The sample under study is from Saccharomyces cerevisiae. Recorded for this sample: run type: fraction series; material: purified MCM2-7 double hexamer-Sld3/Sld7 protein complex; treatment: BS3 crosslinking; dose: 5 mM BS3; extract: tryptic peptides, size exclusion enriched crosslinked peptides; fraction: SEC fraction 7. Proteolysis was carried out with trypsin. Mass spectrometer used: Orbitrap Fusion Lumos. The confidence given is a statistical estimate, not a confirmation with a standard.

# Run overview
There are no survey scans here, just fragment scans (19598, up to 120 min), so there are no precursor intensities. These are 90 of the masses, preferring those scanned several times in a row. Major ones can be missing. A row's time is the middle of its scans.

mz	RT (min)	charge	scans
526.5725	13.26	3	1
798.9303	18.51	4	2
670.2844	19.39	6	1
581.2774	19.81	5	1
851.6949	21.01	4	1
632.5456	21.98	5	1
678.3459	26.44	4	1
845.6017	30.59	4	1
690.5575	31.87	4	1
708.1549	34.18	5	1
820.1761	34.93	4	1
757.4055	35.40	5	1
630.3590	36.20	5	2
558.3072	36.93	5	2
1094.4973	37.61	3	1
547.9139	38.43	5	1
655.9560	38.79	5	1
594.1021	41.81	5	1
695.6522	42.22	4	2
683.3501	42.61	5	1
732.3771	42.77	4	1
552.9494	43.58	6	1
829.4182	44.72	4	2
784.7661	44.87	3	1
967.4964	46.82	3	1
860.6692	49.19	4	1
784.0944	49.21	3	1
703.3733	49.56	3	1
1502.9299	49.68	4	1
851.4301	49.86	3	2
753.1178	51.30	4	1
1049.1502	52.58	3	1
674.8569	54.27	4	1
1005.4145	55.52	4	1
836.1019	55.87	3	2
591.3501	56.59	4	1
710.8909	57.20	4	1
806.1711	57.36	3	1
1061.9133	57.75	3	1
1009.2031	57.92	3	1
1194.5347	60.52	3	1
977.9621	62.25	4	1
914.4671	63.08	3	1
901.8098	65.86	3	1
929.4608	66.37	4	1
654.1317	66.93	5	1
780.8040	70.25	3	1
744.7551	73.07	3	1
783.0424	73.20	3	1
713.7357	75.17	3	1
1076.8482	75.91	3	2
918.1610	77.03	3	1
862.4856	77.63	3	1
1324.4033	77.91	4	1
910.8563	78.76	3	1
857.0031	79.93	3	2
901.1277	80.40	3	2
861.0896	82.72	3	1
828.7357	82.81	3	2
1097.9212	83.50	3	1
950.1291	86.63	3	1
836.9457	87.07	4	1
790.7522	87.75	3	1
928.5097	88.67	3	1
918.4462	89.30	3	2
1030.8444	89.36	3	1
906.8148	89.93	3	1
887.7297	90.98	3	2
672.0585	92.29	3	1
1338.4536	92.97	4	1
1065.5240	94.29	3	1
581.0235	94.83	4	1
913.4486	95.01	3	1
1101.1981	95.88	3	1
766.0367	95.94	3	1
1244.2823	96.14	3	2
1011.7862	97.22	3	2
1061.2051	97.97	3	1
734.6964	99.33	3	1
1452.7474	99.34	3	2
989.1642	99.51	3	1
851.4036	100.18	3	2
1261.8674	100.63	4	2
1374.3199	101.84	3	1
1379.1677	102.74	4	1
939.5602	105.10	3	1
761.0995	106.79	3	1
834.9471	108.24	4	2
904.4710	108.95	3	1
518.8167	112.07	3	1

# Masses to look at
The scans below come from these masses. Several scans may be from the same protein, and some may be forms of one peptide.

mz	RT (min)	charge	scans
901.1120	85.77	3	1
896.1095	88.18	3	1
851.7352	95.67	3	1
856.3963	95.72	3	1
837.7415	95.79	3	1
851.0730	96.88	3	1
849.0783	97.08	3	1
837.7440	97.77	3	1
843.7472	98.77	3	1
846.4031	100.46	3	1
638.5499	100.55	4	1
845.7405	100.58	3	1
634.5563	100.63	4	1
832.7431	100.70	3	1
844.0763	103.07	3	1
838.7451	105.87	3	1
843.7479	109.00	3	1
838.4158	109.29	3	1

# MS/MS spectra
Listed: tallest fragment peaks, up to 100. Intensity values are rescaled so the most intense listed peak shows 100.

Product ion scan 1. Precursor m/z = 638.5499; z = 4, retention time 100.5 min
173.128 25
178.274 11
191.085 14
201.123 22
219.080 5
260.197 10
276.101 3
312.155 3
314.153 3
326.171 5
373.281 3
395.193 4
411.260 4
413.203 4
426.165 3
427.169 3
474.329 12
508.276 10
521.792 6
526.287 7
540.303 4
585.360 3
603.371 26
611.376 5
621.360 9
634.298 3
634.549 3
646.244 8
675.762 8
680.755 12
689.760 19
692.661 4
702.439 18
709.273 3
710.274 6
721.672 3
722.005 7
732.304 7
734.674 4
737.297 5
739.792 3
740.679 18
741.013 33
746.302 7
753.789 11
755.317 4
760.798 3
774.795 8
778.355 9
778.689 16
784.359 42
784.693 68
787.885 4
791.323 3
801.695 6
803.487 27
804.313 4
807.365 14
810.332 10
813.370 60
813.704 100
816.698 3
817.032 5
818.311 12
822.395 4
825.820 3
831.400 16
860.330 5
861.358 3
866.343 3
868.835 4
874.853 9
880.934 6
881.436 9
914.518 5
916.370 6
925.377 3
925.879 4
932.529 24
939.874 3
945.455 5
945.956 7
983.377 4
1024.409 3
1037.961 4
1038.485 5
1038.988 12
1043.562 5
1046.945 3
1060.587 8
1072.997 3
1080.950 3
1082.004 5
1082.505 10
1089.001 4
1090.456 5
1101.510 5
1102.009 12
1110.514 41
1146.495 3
Sequence: ISMGSGEEVSFESLQETVETLLK + a calcium ion in place of two protons (+37.947 Da) (site open) (90%)
Fragment matches:
y20++ 1110.514
y7 803.487
y5 603.371
a2 173.128
y8 932.529
b2 201.123
y6 702.439
y14++ 831.400
y18++ isotope 1038.988
y4 474.329
y20-NH3++ 1102.009
y2 260.197
y19++ isotope 1082.505
y15++ isotope 881.436
y9 1060.587
y16++ isotope 945.956
y9-H2O++ 521.792
y15++ 880.934
y19++ 1082.004
y8-H2O 914.518
y18++ 1038.485
y20-H2O++ 1101.510
y9-NH3 1043.562
y16++ 945.455
y14-H2O++ 822.395
y13++ 787.885
b8 791.323
b3-H2O 314.153
p-NH3++++ isotope 634.549
y5-H2O 585.360
y3 373.281
p-NH3++++ 634.298
y19-H2O++ 1072.997
internal SMG 276.101

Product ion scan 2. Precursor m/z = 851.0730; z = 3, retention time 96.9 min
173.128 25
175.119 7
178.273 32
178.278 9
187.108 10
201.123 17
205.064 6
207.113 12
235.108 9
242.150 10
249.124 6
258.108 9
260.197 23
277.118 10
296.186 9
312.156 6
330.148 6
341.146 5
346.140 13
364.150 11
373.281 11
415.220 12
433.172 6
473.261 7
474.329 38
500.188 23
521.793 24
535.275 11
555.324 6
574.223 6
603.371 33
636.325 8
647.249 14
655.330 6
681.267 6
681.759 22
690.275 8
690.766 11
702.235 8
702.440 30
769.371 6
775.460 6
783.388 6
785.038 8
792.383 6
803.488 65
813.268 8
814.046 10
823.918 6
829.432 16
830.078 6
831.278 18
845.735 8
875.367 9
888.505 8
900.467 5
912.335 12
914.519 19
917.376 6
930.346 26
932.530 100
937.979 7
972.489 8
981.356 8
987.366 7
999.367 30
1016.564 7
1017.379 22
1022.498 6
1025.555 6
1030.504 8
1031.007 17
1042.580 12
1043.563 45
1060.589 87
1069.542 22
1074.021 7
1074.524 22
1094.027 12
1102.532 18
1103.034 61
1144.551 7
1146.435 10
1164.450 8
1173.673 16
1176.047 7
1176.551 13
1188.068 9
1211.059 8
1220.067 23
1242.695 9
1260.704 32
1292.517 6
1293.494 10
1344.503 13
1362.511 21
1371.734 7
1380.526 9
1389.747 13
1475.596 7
Same neutral mass as scan 1, at another charge, but 4 min earlier. A modification may sit on another residue here, which would move the fragments between the two sites. Shared peaks include that scan's y2, y3, y4, y5, y6, y7, y8 and y9.
Sequence: ISM[Oxidation]GSGEEVSFESLQETVETLLK, carrying a sodium ion in place of a proton (+21.982 Da) at an undetermined site (90%)
Fragment matches:
y8 932.530
y9 1060.589
y7 803.488
y9-NH3 1043.563
y4 474.329
y5 603.371
y11 1260.704
y6 702.440
a2 173.128
y9-H2O++ 521.793
y2 260.197
y8-H2O 914.519
y20++ 1102.532
y18++ isotope 1031.007
b2 201.123
y10 1173.673
y21++ isotope 1176.551
y12 1389.747
internal SFE-H2O 346.140
y20-NH3++ 1094.027
y9-H2O 1042.580
internal SF-CO 207.113
internal SFE 364.150
y3 373.281
internal FE 277.118
internal VS 187.108
internal LQ 242.150
y11-H2O 1242.695
internal SF 235.108
internal QE 258.108
y18++ 1030.504
y22-NH3++ 1211.059
y19++ 1074.021
y12-H2O 1371.734
y21++ 1176.047
b3-H2O 330.148
internal M[Oxidation]G 205.064
internal FE-CO 249.124

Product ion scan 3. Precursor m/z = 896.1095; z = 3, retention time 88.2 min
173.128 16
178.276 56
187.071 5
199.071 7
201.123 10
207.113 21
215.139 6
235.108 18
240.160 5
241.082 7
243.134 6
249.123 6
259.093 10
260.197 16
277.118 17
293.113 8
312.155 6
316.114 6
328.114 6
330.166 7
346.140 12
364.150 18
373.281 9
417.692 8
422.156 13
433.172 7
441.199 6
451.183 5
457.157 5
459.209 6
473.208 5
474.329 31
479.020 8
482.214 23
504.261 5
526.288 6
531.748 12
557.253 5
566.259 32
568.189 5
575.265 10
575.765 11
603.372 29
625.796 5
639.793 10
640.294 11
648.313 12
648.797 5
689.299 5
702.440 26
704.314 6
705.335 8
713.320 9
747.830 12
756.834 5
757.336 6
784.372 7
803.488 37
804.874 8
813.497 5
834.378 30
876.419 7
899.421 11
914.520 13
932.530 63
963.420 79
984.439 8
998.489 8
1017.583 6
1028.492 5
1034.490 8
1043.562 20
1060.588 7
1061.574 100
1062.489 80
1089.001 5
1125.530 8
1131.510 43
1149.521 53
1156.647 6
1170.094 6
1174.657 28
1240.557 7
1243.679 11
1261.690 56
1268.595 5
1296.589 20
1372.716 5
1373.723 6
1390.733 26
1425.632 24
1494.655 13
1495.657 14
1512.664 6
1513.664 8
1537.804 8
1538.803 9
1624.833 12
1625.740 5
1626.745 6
Against scan 2, this peptide measures about 135.11 Da heavier. The peaks in common include that scan's y2, y3, y4, y5, y6, y7 and y8.
Sequence: RISM[Oxidation]GSGEEVSFESLQ[Deamidated]ETVETLLK (98%)
Fragment matches:
y9 1061.574
b10 1062.489
b9 963.420
y8 932.530
y11 1261.690
b11 1149.521
b11-H2O 1131.510
y7 803.488
b11-H2O++ 566.259
y4 474.329
b8 834.378
y5 603.372
y10 1174.657
y12 1390.733
y6 702.440
b13 1425.632
b9++ 482.214
internal SF-CO 207.113
b12 1296.589
y9-H2O 1043.562
internal SFE 364.150
internal SF 235.108
internal FE 277.118
internal IS-CO 173.128
y2 260.197
b14-H2O isotope 1495.657
b14-H2O 1494.655
y8-H2O 914.520
internal SFE-H2O 346.140
b6 648.313
b14-H2O++ 747.830
y14 1624.833
b10++ 531.748
b12-H2O++ isotope 640.294
y11-H2O 1243.679
b11++ isotope 575.765
b9-CH4SO 899.421
b11++ 575.265
b12-H2O++ 639.793
internal IS 201.123
internal EE 259.093
b13++ 713.320
y13 isotope 1538.803
y3 373.281
y13 1537.804
b7 705.335
b10-CH4SO 998.489
a10 1034.490
b8++ 417.692
b18-NH3++ 984.439
b14 isotope 1513.664
internal ESL 330.166
internal EE-H2O 241.082
internal LQ[Deamidated] 243.134
b14 1512.664
internal FE-CO 249.123
b13-H2O++ 704.314
y12-H2O isotope 1373.723
internal ESLQ[Deamidated] 459.209
y10-H2O 1156.647
internal TL 215.139
internal ESL-H2O 312.155
internal GEE 316.114
b15 isotope 1626.745
b14++ isotope 757.336
internal GE 187.071
b9-H2O++ 473.208
internal SFES 451.183
b4 504.261
b12++ 648.797
b14++ 756.834
y12-H2O 1372.716
b15 1625.740
a12 1268.595

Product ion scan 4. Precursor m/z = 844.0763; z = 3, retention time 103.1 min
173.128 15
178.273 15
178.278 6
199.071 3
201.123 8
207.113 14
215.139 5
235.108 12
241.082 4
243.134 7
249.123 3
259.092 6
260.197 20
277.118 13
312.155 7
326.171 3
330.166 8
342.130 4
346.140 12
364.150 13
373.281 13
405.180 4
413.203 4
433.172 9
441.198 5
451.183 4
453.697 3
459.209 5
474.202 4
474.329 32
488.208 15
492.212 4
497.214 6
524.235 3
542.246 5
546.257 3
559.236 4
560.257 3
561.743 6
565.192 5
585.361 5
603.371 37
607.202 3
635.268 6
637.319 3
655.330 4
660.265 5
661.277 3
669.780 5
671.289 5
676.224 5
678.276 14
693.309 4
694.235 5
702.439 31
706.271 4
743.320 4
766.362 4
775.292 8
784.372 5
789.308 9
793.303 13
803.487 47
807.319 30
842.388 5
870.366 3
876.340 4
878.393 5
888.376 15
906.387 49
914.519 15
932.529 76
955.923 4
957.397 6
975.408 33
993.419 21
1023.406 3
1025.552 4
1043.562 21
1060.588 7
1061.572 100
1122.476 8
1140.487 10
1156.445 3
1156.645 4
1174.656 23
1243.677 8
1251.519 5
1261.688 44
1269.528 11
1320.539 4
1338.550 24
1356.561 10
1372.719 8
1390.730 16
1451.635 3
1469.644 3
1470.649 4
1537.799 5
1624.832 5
Compared with scan 3, this peptide measures about 156.10 Da lighter. The peaks in common include scan 3's y7, y8, y9, y10, y11, y12, y13 and y14. Shifted by that mass: that scan's b6 to 492.212 (b5 here), b8 to 678.276 (b7 here), b9 to 807.319 (b8 here), b10 to 906.387 (b9 here), b11 to 993.419 (b10 here).
Sequence: ISM[Oxidation]GSGEEVSFESLQ[Deamidated]ETVETLLK (99%)
Fragment matches:
y9 1061.572
y8 932.529
b9 906.387
y7 803.487
y11 1261.688
y5 603.371
b10-H2O 975.408
y4 474.329
y6 702.439
b8 807.319
b13-H2O 1338.550
y10 1174.656
b10 993.419
y9-H2O 1043.562
y2 260.197
y12 1390.730
y8-H2O 914.519
b9-H2O 888.376
a2 173.128
internal SF-CO 207.113
b7 678.276
y3 373.281
internal FE 277.118
internal SFE 364.150
internal SFE-H2O 346.140
internal SF 235.108
b12 1269.528
b11 1140.487
b13 1356.561
b8-H2O 789.308
b2 201.123
y11-H2O 1243.677
internal ESL 330.166
b11-H2O 1122.476
y12-H2O 1372.719
internal LQ[Deamidated] 243.134
internal ESL-H2O 312.155
internal EE 259.092
b7-H2O 660.265
internal ESLQ[Deamidated] 459.209
y13 1537.799
internal TL 215.139
y14 1624.832
y5-H2O 585.361
b9-CH4SO 842.388
b12-H2O 1251.519
a9 878.393
internal EE-H2O 241.082
b5 492.212
internal SFES 451.183
b14 isotope 1470.649
y10-H2O 1156.645
b5-H2O 474.202
b8-CH4SO 743.320
b4 405.180
b14-H2O 1451.635
b14 1469.644
internal FE-CO 249.123

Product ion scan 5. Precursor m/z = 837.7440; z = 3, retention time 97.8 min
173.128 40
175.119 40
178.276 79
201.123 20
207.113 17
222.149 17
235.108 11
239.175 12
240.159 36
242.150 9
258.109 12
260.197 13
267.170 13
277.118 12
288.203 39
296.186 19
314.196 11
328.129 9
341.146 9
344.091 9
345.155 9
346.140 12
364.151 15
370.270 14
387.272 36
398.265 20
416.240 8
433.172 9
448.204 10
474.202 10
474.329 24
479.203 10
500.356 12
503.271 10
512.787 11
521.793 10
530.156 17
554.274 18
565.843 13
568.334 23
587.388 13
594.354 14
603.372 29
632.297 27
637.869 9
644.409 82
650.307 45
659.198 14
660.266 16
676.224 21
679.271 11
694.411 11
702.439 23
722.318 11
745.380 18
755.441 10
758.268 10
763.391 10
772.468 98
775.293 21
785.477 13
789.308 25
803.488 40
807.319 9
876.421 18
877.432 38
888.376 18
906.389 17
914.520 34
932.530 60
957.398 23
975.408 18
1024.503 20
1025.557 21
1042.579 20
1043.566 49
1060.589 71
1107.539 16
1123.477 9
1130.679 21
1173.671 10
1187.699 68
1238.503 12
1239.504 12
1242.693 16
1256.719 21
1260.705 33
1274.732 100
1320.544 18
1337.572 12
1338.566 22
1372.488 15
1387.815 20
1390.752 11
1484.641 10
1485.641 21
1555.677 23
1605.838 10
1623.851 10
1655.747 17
Sequence: ISM[Oxidation]GSGEEVS[Dehydrated]FESLQETVETLLK (45%) / ISM[Oxidation]GS[Dehydrated]GEEVSFESLQETVETLLK (15%) / ISM[Oxidation]GSGE[Dehydrated]EVSFESLQETVETLLK (10%)
The doubt is over which residue is modified.
Fragment matches under the best match:
y9 1060.589
y8 932.530
y9-NH3 1043.566
a2 173.128
y7 803.488
y8-H2O 914.520
y11 1260.705
y5 603.372
b8-H2O 789.308
y4 474.329
y6 702.439
b10-H2O 957.398
y9-H2O 1042.579
b2 201.123
b10 975.408
b13-H2O 1320.544
b9-H2O 888.376
b9 906.389
b7-H2O 660.266
y11-H2O 1242.693
internal FES 364.151
y2 260.197
y7-H2O 785.477
internal S[Dehydrated]FE 346.140
y9-H2O++ 521.793
y14 1605.838
y10 1173.671
b5-H2O 474.202
internal S[Dehydrated]FES 433.172
b8 807.319
internal S[Dehydrated]FE-H2O 328.129

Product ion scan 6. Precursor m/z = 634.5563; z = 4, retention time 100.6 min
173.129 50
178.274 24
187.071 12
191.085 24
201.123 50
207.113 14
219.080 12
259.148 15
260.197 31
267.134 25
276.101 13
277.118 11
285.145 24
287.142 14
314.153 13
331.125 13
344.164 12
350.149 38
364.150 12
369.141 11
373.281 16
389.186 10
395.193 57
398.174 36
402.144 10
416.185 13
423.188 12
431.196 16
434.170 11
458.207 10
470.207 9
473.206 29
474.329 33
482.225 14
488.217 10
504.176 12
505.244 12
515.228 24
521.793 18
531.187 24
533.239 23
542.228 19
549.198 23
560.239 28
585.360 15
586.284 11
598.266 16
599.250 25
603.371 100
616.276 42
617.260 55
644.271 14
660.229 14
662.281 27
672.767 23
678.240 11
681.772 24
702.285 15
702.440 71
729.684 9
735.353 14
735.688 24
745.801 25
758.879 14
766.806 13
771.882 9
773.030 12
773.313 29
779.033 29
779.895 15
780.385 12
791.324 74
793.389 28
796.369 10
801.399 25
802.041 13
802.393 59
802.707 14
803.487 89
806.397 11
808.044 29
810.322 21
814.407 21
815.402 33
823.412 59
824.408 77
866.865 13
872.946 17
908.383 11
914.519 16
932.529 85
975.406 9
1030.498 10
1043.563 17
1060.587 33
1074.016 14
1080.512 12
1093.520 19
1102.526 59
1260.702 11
Compared with scan 2, this peptide measures about 16.00 Da lighter. Shared peaks include scan 2's y6, y7, y8, y9, y11, y18++, y19++ and y20++.
Sequence: ISMGSGEEVSFESLQETVETLLK + a sodium ion in place of a proton (+21.982 Da) (site open) (90%)
Fragment matches:
y5 603.371
y7 803.487
y8 932.529
b8 791.324
y6 702.440
y14++ 823.412
y20++ 1102.526
b2 201.123
a2 173.129
y9 1060.587
y4 474.329
y2 260.197
b8-H2O 773.313
b7 662.281
internal SM-CO 191.085
b6-H2O 515.228
b6 533.239
y14-H2O++ 814.407
y20-H2O++ 1093.520
y9-H2O++ 521.793
y9-NH3 1043.563
y15++ 872.946
y3 373.281
y8-H2O 914.519
y5-H2O 585.360
y13++ 779.895
y19++ 1074.016
b7-H2O 644.271
internal SMG 276.101
internal GSGE 331.125
b3-H2O 314.153
a6 505.244
internal SM 219.080
internal GE 187.071
y11 1260.702
b5-H2O 458.207
b4 389.186
y18++ 1030.498

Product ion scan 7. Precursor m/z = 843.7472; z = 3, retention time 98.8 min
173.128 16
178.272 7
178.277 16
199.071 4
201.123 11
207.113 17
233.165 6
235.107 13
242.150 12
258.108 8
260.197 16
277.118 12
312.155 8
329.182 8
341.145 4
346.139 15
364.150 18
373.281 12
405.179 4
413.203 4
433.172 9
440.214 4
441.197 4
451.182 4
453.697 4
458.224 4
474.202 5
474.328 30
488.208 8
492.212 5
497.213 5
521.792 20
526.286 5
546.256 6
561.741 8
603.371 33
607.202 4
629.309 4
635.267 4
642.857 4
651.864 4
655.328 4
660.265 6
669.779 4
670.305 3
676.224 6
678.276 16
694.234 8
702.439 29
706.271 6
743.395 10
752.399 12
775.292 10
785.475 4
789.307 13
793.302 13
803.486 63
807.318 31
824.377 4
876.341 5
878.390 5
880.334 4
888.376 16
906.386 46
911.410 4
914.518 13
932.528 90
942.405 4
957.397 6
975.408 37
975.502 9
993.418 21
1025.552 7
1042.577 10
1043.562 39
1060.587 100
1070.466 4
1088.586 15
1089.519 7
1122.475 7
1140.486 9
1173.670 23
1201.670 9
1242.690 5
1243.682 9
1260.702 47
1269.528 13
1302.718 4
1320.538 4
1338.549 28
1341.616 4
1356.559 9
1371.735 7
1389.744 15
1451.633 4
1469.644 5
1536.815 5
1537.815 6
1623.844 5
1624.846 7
Compared with scan 4, this peptide measures about 0.99 Da lighter. Shared peaks include that scan's b14, y2, y3, y4, y5, y6, y7 and y8. Shifted by that mass: that scan's y9 to 1060.587, y10 to 1173.670, y11 to 1260.702, y12 to 1389.744, y13 to 1536.815.
Sequence: ISM[Oxidation]GSGEEVSFESLQETVETLLK (99%)
Fragment matches:
y9 1060.587
y8 932.528
y7 803.486
y11 1260.702
b9 906.386
y9-NH3 1043.562
b10-H2O 975.408
y5 603.371
b8 807.318
y4 474.328
y6 702.439
b13-H2O 1338.549
y10 1173.670
b10 993.418
y9-H2O++ 521.792
internal SFE 364.150
internal SF-CO 207.113
y2 260.197
b9-H2O 888.376
b7 678.276
a2 173.128
y12 1389.744
internal SFE-H2O 346.139
internal SF 235.107
b12 1269.528
y8-H2O 914.518
b8-H2O 789.307
internal FE 277.118
internal LQ 242.150
y3 373.281
b2 201.123
y9-H2O 1042.577
y11-NH3 1243.682
b11 1140.486
b13 1356.559
internal QE 258.108
internal SLQ 329.182
b11-H2O 1122.475
y14 isotope 1624.846
y12-H2O 1371.735
y13 isotope 1537.815
b7-H2O 660.265
y11-H2O 1242.690
y14 1623.844
a9 878.390
b5-H2O 474.202
b5 492.212
b14 1469.644
y13 1536.815
internal SFES 451.182
internal ESLQ 458.224
y7-H2O 785.475
b14-H2O 1451.633
b4 405.179

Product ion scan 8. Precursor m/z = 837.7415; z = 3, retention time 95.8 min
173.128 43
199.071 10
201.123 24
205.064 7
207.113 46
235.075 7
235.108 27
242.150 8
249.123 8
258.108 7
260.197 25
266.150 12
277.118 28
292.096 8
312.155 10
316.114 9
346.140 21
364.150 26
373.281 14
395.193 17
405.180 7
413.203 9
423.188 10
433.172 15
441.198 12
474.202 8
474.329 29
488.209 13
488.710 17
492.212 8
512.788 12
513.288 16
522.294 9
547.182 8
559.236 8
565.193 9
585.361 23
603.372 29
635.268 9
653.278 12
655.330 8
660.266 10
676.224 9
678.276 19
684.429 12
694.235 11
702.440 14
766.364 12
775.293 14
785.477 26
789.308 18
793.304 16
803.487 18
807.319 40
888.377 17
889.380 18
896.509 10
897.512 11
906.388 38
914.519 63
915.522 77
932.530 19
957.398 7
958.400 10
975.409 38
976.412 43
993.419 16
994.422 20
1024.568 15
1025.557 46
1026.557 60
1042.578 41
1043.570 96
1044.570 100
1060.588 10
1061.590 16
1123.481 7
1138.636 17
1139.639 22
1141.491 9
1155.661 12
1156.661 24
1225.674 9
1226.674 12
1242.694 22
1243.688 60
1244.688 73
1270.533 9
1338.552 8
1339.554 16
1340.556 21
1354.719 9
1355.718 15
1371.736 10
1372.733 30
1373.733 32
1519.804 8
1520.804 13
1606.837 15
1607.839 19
Sequence: none found

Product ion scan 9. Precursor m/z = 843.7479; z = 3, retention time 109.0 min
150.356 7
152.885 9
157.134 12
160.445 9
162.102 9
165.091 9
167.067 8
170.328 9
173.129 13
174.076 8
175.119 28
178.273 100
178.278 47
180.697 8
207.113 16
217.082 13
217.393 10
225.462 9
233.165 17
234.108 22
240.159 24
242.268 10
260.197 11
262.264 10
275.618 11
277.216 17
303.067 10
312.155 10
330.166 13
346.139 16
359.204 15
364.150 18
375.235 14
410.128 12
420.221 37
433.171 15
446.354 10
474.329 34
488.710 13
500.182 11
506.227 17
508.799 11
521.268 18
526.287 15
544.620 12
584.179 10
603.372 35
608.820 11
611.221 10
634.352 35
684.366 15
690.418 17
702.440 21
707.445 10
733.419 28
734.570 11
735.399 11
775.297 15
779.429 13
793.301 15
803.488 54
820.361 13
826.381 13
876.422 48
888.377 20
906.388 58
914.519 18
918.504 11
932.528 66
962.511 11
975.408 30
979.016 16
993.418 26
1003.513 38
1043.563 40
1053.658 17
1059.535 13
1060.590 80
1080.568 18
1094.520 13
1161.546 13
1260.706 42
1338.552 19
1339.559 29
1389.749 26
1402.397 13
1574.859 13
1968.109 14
The same precursor as scan 7, but 10 min later. The peaks in common include scan 7's y4, y5, y6, y7, y8, y9, y11 and y12.
Sequence: ISM[Oxidation]GSGEEVSFESLQETVETLLK (99%)
Fragment matches:
y9 1060.590
y8 932.528
b9 906.388
y7 803.488
y11 1260.706
y9-NH3 1043.563
y5 603.372
y4 474.329
b10-H2O 975.408
b13-H2O isotope 1339.559
b10 993.418
y12 1389.749
y6 702.440
b9-H2O 888.377
b13-H2O 1338.552
internal SFE 364.150
y8-H2O 914.519
internal SFE-H2O 346.139
a2 173.129
internal ESL 330.166
y2 260.197
internal ESL-H2O 312.155

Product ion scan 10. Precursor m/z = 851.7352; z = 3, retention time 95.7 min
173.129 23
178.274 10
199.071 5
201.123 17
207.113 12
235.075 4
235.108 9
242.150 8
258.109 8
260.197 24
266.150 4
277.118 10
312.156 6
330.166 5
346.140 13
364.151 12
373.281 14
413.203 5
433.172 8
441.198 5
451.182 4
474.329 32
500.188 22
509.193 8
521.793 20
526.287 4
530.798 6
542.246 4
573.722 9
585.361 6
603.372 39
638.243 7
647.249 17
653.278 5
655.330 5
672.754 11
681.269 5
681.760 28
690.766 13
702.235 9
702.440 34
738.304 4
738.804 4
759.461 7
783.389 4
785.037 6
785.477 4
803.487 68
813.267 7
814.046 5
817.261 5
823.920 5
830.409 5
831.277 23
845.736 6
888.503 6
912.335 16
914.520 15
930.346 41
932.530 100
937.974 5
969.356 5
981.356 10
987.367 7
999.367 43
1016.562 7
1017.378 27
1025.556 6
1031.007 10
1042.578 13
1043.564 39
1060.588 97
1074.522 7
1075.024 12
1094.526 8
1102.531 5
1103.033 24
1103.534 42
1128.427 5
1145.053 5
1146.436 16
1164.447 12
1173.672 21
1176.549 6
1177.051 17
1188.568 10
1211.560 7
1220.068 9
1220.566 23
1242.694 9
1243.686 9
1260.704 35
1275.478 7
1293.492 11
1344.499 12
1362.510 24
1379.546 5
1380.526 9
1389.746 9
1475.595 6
Relative to scan 9, this peptide measures about 23.96 Da heavier. Recurring here: scan 9's y4, y5, y6, y7, y8, y9, y11 and y12. Shifted by that mass: scan 9's b9 to 930.346, b10 to 1017.378.
Sequence: ISM[Oxidation]GSGEEVSFESLQETVETLLK and an aluminium ion in place of three protons (+23.958 Da), position not fixed by the fragments (90%)
Fragment matches:
y8 932.530
y9 1060.588
y7 803.487
b10-H2O 999.367
b9 930.346
y9-NH3 1043.564
y5 603.372
y11 1260.704
y6 702.440
y4 474.329
b10 1017.378
b13-H2O 1362.510
y2 260.197
b8 831.277
a2 173.129
y22++ 1220.566
y10 1173.672
y9-H2O++ 521.793
b2 201.123
b9-H2O 912.335
b11-H2O 1146.436
y8-H2O 914.520
y3 373.281
y9-H2O 1042.578
internal SFE-H2O 346.140
b11 1164.447
internal SFE 364.151
internal SF-CO 207.113
b12 1293.492
internal FE 277.118
y11-NH3 1243.686
y11-H2O 1242.694
y12 1389.746
b7 702.235
b13 1380.526
internal SF 235.108
internal QE 258.109
y20-H2O++ 1094.526
internal LQ 242.150
b12-H2O 1275.478
b8-H2O 813.267
y22-H2O++ 1211.560
internal ESL-H2O 312.156
p-H2O+++ 845.736
y5-H2O 585.361
y9++ 530.798
b14-H2O 1475.595
internal ESL 330.166
internal SM[Oxidation] 235.075
internal SFES 451.182
y7-H2O 785.477

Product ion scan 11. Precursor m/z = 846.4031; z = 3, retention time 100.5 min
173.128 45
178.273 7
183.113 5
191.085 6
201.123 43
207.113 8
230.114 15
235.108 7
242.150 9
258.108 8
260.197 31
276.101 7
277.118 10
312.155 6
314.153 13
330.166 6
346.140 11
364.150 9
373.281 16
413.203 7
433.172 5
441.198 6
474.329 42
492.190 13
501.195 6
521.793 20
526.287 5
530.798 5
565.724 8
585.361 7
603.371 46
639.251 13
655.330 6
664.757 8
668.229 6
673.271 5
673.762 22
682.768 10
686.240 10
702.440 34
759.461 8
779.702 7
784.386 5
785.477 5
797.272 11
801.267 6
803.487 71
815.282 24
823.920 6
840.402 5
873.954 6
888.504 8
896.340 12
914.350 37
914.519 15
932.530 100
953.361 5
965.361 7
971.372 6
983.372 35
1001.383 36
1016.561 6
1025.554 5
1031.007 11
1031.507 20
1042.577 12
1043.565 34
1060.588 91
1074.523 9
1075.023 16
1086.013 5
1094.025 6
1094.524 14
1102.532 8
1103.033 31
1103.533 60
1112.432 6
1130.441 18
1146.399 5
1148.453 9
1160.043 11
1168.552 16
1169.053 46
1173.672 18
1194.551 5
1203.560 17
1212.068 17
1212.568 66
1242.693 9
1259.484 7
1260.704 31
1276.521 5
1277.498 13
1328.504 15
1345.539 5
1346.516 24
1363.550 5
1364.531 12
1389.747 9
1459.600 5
Against scan 10, this peptide measures about 16.00 Da lighter. Shared peaks include that scan's y6, y7, y8, y9, y9++, y10, y11 and y12. Moved by the same mass: scan 10's b8 to 815.282, b9 to 914.350, b10 to 1001.383, b11 to 1148.453, b12 to 1277.498.
Sequence: ISMGSGEEVSFESLQETVETLLK, carrying an aluminium ion in place of three protons (+23.958 Da) at an undetermined site (90%)
Fragment matches:
y8 932.530
y9 1060.588
y7 803.487
y22++ 1212.568
y5 603.371
a2 173.128
b2 201.123
y4 474.329
b9 914.350
b10 1001.383
b10-H2O 983.372
y6 702.440
y9-NH3 1043.565
y11 1260.704
y2 260.197
b13-H2O 1346.516
b8 815.282
y9-H2O++ 521.793
b11-H2O 1130.441
y10 1173.672
y22-H2O++ 1203.560
y3 373.281
internal QE-CO 230.114
y8-H2O 914.519
y20-H2O++ 1094.524
b3-H2O 314.153
b12 1277.498
b13 1364.531
y9-H2O 1042.577
b9-H2O 896.340
internal SFE-H2O 346.140
b8-H2O 797.272
y21-H2O++ 1160.043
internal FE 277.118
internal SFE 364.150
y11-H2O 1242.693
b11 1148.453
y12 1389.747
internal LQ 242.150
internal QE 258.108
internal SF-CO 207.113
y5-H2O 585.361
b12-H2O 1259.484
internal SMG 276.101
internal SF 235.108
internal ESL-H2O 312.155
internal ESL 330.166
b2-H2O 183.113
y7-H2O 785.477
b14-H2O 1459.600
y9++ 530.798
p-H2O+++ 840.402

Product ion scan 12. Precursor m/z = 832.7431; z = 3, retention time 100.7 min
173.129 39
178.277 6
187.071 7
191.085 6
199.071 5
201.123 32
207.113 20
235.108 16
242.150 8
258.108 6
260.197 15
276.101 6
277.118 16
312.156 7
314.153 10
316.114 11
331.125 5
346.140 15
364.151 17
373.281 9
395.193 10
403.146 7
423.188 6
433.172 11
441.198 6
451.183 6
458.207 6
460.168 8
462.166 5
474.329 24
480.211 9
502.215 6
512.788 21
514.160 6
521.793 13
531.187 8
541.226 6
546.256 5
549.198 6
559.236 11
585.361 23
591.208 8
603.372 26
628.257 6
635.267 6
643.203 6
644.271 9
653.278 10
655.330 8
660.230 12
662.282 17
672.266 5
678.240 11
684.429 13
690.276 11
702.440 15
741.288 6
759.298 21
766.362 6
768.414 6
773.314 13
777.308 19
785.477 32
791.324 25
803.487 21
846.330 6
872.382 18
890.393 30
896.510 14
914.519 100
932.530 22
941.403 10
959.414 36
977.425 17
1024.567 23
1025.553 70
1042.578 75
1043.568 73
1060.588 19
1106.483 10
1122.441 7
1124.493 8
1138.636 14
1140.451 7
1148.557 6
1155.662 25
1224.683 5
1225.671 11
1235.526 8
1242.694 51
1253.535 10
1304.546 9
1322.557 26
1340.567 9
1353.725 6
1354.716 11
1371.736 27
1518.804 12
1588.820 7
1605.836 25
Relative to scan 7, this peptide measures about 33.01 Da lighter. The peaks in common include scan 7's b2, y2, y3, y4, y5, y6, y7 and y8.
Sequence: ISMGSGEEVSFESLQ[Ammonia-loss]ETVETLLK (60%)
Fragment matches:
y8-H2O 914.519
y9 1043.568
y9-H2O 1025.553
a2 173.129
b10-H2O 959.414
y7-H2O 785.477
b2 201.123
b9 890.393
y5 603.372
b13-H2O 1322.557
b8 791.324
y4 474.329
y5-H2O 585.361
y8 932.530
y7 803.487
internal SF-CO 207.113
b9-H2O 872.382
b7 662.282
internal SFE 364.151
b10 977.425
internal SF 235.108
internal FE 277.118
y2 260.197
y6 702.440
internal SFE-H2O 346.140
y10-H2O 1138.636
y6-H2O 684.429
b8-H2O 773.314
y11-H2O 1225.671
internal GEE 316.114
y12-H2O 1354.716
b12 1253.535
b11-H2O 1106.483
b3-H2O 314.153
y3 373.281
b13 1340.567
b7-H2O 644.271
b11 1124.493
b12-H2O 1235.526
internal GE 187.071
internal SLQ[Ammonia-loss] 312.156
y14-H2O 1588.820
internal SGEE 403.146
internal SMG 276.101
internal ESLQ[Ammonia-loss] 441.198
b5-H2O 458.207
y21++ 1148.557
internal SFES 451.183
internal GSGE 331.125

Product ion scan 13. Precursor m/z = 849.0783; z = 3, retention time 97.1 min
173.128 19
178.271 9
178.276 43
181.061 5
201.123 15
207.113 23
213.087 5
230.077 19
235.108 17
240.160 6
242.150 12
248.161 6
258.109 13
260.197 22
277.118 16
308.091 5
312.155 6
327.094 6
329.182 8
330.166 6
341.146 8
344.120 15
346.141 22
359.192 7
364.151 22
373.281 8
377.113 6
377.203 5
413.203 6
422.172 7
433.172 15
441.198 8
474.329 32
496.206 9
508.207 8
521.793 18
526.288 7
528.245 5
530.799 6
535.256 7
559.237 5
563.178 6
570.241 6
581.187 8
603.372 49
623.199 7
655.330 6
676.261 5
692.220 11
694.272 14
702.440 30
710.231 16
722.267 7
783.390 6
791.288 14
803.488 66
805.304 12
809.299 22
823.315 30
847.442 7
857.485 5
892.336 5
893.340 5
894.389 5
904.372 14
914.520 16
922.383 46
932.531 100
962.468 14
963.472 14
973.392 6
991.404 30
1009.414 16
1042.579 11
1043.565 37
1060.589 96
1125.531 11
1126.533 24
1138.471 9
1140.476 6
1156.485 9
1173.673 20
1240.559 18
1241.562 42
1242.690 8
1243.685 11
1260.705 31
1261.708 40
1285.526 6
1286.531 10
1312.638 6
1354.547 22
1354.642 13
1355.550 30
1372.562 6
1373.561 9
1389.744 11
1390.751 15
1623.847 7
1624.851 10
Against scan 1, the neutral mass is about 5.96 Da lighter. Shared peaks include that scan's y2, y3, y4, y5, y6, y7, y8 and y9.
Sequence: ISM[Dioxidation]GSGEEVSFESLQETVETLLK (90%)
Fragment matches:
y8 932.531
y9 1060.589
y7 803.488
y5 603.372
b9 922.383
y11 isotope 1261.708
y9-NH3 1043.565
y4 474.329
y11 1260.705
y6 702.440
b10-H2O 991.404
b8 823.315
b13-H2O isotope 1355.550
internal SF-CO 207.113
b3-H2O 346.141
b3 364.151
b13-H2O 1354.547
y2 260.197
y10 1173.673
a2 173.128
y9-H2O++ 521.793
internal SF 235.108
b10 1009.414
internal FE 277.118
y8-H2O 914.520
b2 201.123
y12 isotope 1390.751
b7 694.272
b9-H2O 904.372
internal QE 258.109
internal LQ 242.150
b8-H2O 805.304
y9-H2O 1042.579
y11-NH3 1243.685
y12 1389.744
y14 isotope 1624.851
b13 isotope 1373.561
b11-H2O 1138.471
b11 1156.485
y11-H2O 1242.690
y3 373.281
b5 508.207
internal SLQ 329.182
y14 1623.847
internal ESL 330.166
internal ESL-H2O 312.155
b13 1372.562
b12 1285.526
y9++ 530.799
a9 894.389
b7-H2O 676.261
internal SM[Dioxidation]G 308.091

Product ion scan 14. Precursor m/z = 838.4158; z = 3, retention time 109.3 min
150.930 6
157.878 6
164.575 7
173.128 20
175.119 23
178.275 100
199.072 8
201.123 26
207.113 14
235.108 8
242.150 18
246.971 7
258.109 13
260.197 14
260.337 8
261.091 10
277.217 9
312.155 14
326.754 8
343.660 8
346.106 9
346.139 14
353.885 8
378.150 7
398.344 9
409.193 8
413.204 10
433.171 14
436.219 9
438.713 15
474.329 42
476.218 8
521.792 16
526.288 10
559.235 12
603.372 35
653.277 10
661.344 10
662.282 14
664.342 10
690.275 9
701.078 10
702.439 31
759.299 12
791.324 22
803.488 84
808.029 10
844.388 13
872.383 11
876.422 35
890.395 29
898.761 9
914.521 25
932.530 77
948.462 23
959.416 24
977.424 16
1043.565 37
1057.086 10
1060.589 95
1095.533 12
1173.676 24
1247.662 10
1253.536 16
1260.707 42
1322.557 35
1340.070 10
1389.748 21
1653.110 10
Against scan 7, this peptide measures about 15.99 Da lighter. The peaks in common include scan 7's y5, y6, y7, y8, y9, y10, y11 and y12. Moved by the same mass: that scan's b5 to 476.218, b7 to 662.282, b8 to 791.324, b9 to 890.395, b10 to 977.424.
Sequence: ISMGSGEEVSFESLQETVETLLK (99%)
Fragment matches:
y9 1060.589
y7 803.488
y8 932.530
y4 474.329
y11 1260.707
y9-NH3 1043.565
y5 603.372
b13-H2O 1322.557
y6 702.439
b9 890.395
b2 201.123
y8-H2O 914.521
y10 1173.676
b10-H2O 959.416
b8 791.324
y12 1389.748
a2 173.128
internal LQ 242.150
b12 1253.536
y9-H2O++ 521.792
b10 977.424
internal SF-CO 207.113
y2 260.197
b7 662.282
internal QE 258.109
b9-H2O 872.383
internal SF 235.108
b5 476.218

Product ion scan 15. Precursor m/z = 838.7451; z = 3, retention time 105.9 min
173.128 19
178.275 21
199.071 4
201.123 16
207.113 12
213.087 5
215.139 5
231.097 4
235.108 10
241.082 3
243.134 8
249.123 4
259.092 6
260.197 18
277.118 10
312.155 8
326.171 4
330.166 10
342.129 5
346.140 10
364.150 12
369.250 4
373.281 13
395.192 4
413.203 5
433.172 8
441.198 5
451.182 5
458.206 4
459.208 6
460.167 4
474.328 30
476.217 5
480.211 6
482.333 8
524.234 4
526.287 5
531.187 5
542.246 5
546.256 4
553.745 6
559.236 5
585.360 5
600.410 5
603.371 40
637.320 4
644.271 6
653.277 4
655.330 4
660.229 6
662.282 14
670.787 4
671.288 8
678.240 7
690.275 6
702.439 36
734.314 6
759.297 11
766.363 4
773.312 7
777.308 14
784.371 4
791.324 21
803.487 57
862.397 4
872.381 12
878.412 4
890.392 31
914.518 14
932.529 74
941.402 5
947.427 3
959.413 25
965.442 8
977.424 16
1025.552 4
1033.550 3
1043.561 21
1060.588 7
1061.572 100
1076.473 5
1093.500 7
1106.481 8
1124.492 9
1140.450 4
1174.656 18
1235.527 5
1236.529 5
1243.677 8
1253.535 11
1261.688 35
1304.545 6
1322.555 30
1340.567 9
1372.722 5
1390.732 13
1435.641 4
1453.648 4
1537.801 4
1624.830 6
Relative to scan 14, this peptide measures about 0.99 Da heavier. The peaks in common include that scan's b10, b12, y2, y4, y5, y6, y7 and y8. Shifted by that mass: that scan's y9 to 1061.572, y10 to 1174.656, y11 to 1261.688, y12 to 1390.732.
Sequence: ISMGSGEEVSFESLQ[Deamidated]ETVETLLK (99%)
Fragment matches:
y9 1061.572
y8 932.529
y7 803.487
y5 603.371
y6 702.439
y11 1261.688
b9 890.392
y4 474.328
b13-H2O 1322.555
b10-H2O 959.413
b8 791.324
y9-H2O 1043.561
a2 173.128
y2 260.197
y10 1174.656
b10 977.424
b2 201.123
b7 662.282
y8-H2O 914.518
y12 1390.732
y3 373.281
internal SF-CO 207.113
b9-H2O 872.381
internal SFE 364.150
b12 1253.535
internal SFE-H2O 346.140
internal ESL 330.166
internal FE 277.118
internal SF 235.108
b11 1124.492
b13 1340.567
internal LQ[Deamidated] 243.134
y11-H2O 1243.677
internal ESL-H2O 312.155
b11-H2O 1106.481
b8-H2O 773.312
internal EE 259.092
y14 1624.830
internal ESLQ[Deamidated] 459.208
b7-H2O 644.271
y12-H2O 1372.722
y5-H2O 585.360
internal ET-H2O 213.087
b12-H2O isotope 1236.529
b12-H2O 1235.527
b5 476.217
internal TL 215.139
internal SFES 451.182
internal FE-CO 249.123
b14-H2O 1435.641
y13 1537.801
internal ET 231.097
a9 862.397
b14 1453.648
b5-H2O 458.206
internal EE-H2O 241.082

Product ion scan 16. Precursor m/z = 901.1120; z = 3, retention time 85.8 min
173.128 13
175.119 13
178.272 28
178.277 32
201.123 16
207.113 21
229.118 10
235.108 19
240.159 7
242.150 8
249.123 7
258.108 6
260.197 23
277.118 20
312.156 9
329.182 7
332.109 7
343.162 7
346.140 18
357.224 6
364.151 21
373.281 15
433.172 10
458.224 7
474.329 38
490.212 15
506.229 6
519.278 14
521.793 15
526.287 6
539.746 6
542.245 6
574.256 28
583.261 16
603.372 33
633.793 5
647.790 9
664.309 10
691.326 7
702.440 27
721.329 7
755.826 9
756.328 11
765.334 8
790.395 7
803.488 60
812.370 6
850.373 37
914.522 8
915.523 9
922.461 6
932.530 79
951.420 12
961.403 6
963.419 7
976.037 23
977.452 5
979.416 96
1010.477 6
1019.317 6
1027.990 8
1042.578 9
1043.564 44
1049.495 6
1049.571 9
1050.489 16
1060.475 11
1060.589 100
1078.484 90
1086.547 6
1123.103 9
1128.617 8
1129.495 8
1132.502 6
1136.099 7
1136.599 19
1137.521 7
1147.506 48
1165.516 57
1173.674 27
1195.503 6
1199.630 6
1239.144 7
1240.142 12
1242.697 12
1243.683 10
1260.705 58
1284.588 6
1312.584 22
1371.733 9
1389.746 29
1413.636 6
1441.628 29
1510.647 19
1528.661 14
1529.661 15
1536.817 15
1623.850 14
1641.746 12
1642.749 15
Relative to scan 13, the neutral mass is about 156.10 Da heavier. The peaks in common include scan 13's y6, y7, y8, y9, y10, y11, y12 and y14. Shifted by that mass: scan 13's b2 to 357.224 (b3 here), b5 to 664.309 (b6 here), b7 to 850.373 (b8 here), b8 to 979.416 (b9 here), b9 to 1078.484 (b10 here).
Sequence: RISM[Dioxidation]GSGEEVSFESLQETVETLLK (85%)
Fragment matches:
y9 1060.589
b9 979.416
b10 1078.484
y8 932.530
y7 803.488
y11 1260.705
b11 1165.516
b11-H2O 1147.506
y9-NH3 1043.564
y4 474.329
b8 850.373
y5 603.372
b13 1441.628
y12 1389.746
b11-H2O++ 574.256
y10 1173.674
y6 702.440
y2 260.197
b12 1312.584
internal SFE 364.151
internal SF-CO 207.113
internal FE 277.118
internal SF 235.108
b14-H2O 1510.647
internal SFE-H2O 346.140
internal IS 201.123
a10 1050.489
b11++ 583.261
b14 isotope 1529.661
y9-H2O++ 521.793
y3 373.281
b15 isotope 1642.749
y13 1536.817
b9++ 490.212
b14 1528.661
y14 1623.850
internal IS-CO 173.128
a9 951.420
y11-H2O 1242.697
b15 1641.746
b14-H2O++ isotope 756.328
b10-H2O 1060.475
internal EV 229.118
y11-NH3 1243.683
b6 664.309
b12-H2O++ 647.790
y12-H2O 1371.733
b14-H2O++ 755.826
y9-H2O 1042.578
y8-H2O isotope 915.523
y8-H2O 914.522
internal LQ 242.150
internal ESLQ 458.224
b7 721.329
a11 1137.521
internal FE-CO 249.123
internal SLQ 329.182
a12 1284.588
b15-H2O++ 812.370
b9-H2O 961.403
b3 357.224
b10++ 539.746
a13 1413.636
internal QE 258.108

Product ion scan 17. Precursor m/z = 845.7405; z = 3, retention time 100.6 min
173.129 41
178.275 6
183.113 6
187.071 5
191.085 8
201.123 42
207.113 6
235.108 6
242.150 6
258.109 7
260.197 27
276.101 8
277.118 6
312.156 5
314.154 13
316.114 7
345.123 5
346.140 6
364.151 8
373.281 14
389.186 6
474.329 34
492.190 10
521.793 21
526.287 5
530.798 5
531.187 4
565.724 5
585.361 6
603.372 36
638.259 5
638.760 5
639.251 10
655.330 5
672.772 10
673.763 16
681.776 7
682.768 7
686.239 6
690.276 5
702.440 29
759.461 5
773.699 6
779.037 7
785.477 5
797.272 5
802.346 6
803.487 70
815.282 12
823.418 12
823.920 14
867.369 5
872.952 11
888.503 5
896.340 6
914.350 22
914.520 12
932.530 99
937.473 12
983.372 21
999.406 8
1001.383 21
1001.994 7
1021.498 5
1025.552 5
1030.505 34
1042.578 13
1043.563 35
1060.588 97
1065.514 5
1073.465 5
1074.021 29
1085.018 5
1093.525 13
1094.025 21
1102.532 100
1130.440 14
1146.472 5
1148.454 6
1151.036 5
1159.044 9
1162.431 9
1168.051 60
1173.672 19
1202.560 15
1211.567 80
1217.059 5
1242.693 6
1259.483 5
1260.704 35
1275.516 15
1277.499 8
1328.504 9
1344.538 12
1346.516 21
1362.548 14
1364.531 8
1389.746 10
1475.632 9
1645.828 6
The same neutral mass and time as scan 6, whose y8, y9, y11, y14++, y15++, y18++, y19++ and y20++ recur. So this is probably the same peptide, though this scan can't settle it alone.
Sequence: unassigned

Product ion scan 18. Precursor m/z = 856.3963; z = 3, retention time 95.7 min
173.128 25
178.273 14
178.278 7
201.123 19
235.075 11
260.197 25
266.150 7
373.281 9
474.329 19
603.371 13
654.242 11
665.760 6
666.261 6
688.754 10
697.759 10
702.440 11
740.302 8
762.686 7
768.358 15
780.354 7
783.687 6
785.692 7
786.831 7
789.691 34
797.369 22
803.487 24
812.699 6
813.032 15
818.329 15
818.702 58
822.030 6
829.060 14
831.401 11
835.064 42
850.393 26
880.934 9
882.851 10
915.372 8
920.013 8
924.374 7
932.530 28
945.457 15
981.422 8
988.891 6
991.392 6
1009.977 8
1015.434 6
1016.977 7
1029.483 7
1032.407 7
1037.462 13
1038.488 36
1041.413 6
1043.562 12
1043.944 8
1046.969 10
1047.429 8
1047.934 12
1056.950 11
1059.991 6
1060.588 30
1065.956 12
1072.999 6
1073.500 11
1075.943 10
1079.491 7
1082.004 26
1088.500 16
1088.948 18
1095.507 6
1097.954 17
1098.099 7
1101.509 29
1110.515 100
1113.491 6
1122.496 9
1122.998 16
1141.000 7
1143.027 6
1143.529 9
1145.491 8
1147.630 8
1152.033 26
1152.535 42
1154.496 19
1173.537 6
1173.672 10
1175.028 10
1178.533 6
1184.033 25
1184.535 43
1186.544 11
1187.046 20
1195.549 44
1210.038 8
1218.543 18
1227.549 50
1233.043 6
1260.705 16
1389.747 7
Against scan 1, the neutral mass is about 16.00 Da heavier. Shared peaks include scan 1's y8, y9, y14++, y15++, y16++, y18++, y19++ and y20++.
Sequence: ISM[Oxidation]GSGEEVSFESLQETVETLLK plus a calcium ion in place of two protons (+37.947 Da), site not determined (90%)
Fragment matches:
y20++ 1110.515
y22+++ 818.702
y22++ 1227.549
y22-CH4SO++ 1195.549
y21++ isotope 1184.535
p-CH4SO+++ 835.064
y21-CH4SO++ isotope 1152.535
y18++ 1038.488
y21+++ 789.691
y9 1060.588
y20-H2O++ 1101.509
y8 932.530
y21-CH4SO++ 1152.033
y19++ 1082.004
p-H2O+++ 850.393
y21++ 1184.033
a2 173.128
y2 260.197
y7 803.487
b2 201.123
y4 474.329
y22-H2O++ 1218.543
y11 1260.705
y16++ 945.457
y5 603.371
y9-NH3 1043.562
y6 702.440
y19-NH3++ 1073.500
y14++ 831.401
internal SM[Oxidation] 235.075
y10 1173.672
y21-H2O++ 1175.028
y3 373.281
y15++ 880.934
y17++ 1009.977
y18-H2O++ 1029.483
y19-H2O++ 1072.999

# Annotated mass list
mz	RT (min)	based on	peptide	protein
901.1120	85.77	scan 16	RISM[Dioxidation]GSGEEVSFESLQETVETLLK	SLD7
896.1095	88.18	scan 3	RISM[Oxidation]GSGEEVSFESLQ[Deamidated]ETVETLLK	SLD7
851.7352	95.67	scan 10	ISM[Oxidation]GSGEEVSFESLQETVETLLK with an aluminium ion in place of three protons (+23.958 Da); the site is not settled	SLD7
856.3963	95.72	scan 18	ISM[Oxidation]GSGEEVSFESLQETVETLLK and a calcium ion in place of two protons (+37.947 Da), position not fixed by the fragments	SLD7
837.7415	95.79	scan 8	no label	-
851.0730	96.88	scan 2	ISM[Oxidation]GSGEEVSFESLQETVETLLK + a sodium ion in place of a proton (+21.982 Da) (site open)	SLD7
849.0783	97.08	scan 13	ISM[Dioxidation]GSGEEVSFESLQETVETLLK	SLD7
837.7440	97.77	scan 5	ISM[Oxidation]GSGEEVS[Dehydrated]FESLQETVETLLK (only a guess)	SLD7, if the peptide is right
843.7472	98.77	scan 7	ISM[Oxidation]GSGEEVSFESLQETVETLLK	SLD7
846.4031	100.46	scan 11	ISMGSGEEVSFESLQETVETLLK with an aluminium ion in place of three protons (+23.958 Da); the site is not settled	SLD7
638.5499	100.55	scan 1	ISMGSGEEVSFESLQETVETLLK plus a calcium ion in place of two protons (+37.947 Da), site not determined	SLD7
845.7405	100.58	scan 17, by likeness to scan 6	ISMGSGEEVSFESLQETVETLLK + a sodium ion in place of a proton (+21.982 Da) (site open)	SLD7
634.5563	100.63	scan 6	ISMGSGEEVSFESLQETVETLLK with a sodium ion in place of a proton (+21.982 Da); the site is not settled	SLD7
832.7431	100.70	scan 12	ISMGSGEEVSFESLQ[Ammonia-loss]ETVETLLK (uncertain)	SLD7, if the peptide is right
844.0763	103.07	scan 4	ISM[Oxidation]GSGEEVSFESLQ[Deamidated]ETVETLLK	SLD7
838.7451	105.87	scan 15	ISMGSGEEVSFESLQ[Deamidated]ETVETLLK	SLD7
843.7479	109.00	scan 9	ISM[Oxidation]GSGEEVSFESLQETVETLLK	SLD7
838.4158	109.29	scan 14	ISMGSGEEVSFESLQETVETLLK	SLD7

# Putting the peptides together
- Scans 1, 2, 3, 4, 6, 7, 9, 10, 11, 13, 14, 15, 16 and 18: 2 peptides of Mitochondrial morphogenesis protein SLD7 (SLD7, Q08457). These scans cover residues 229-252 of its 257 residues. Scans 5 and 12 may belong here too.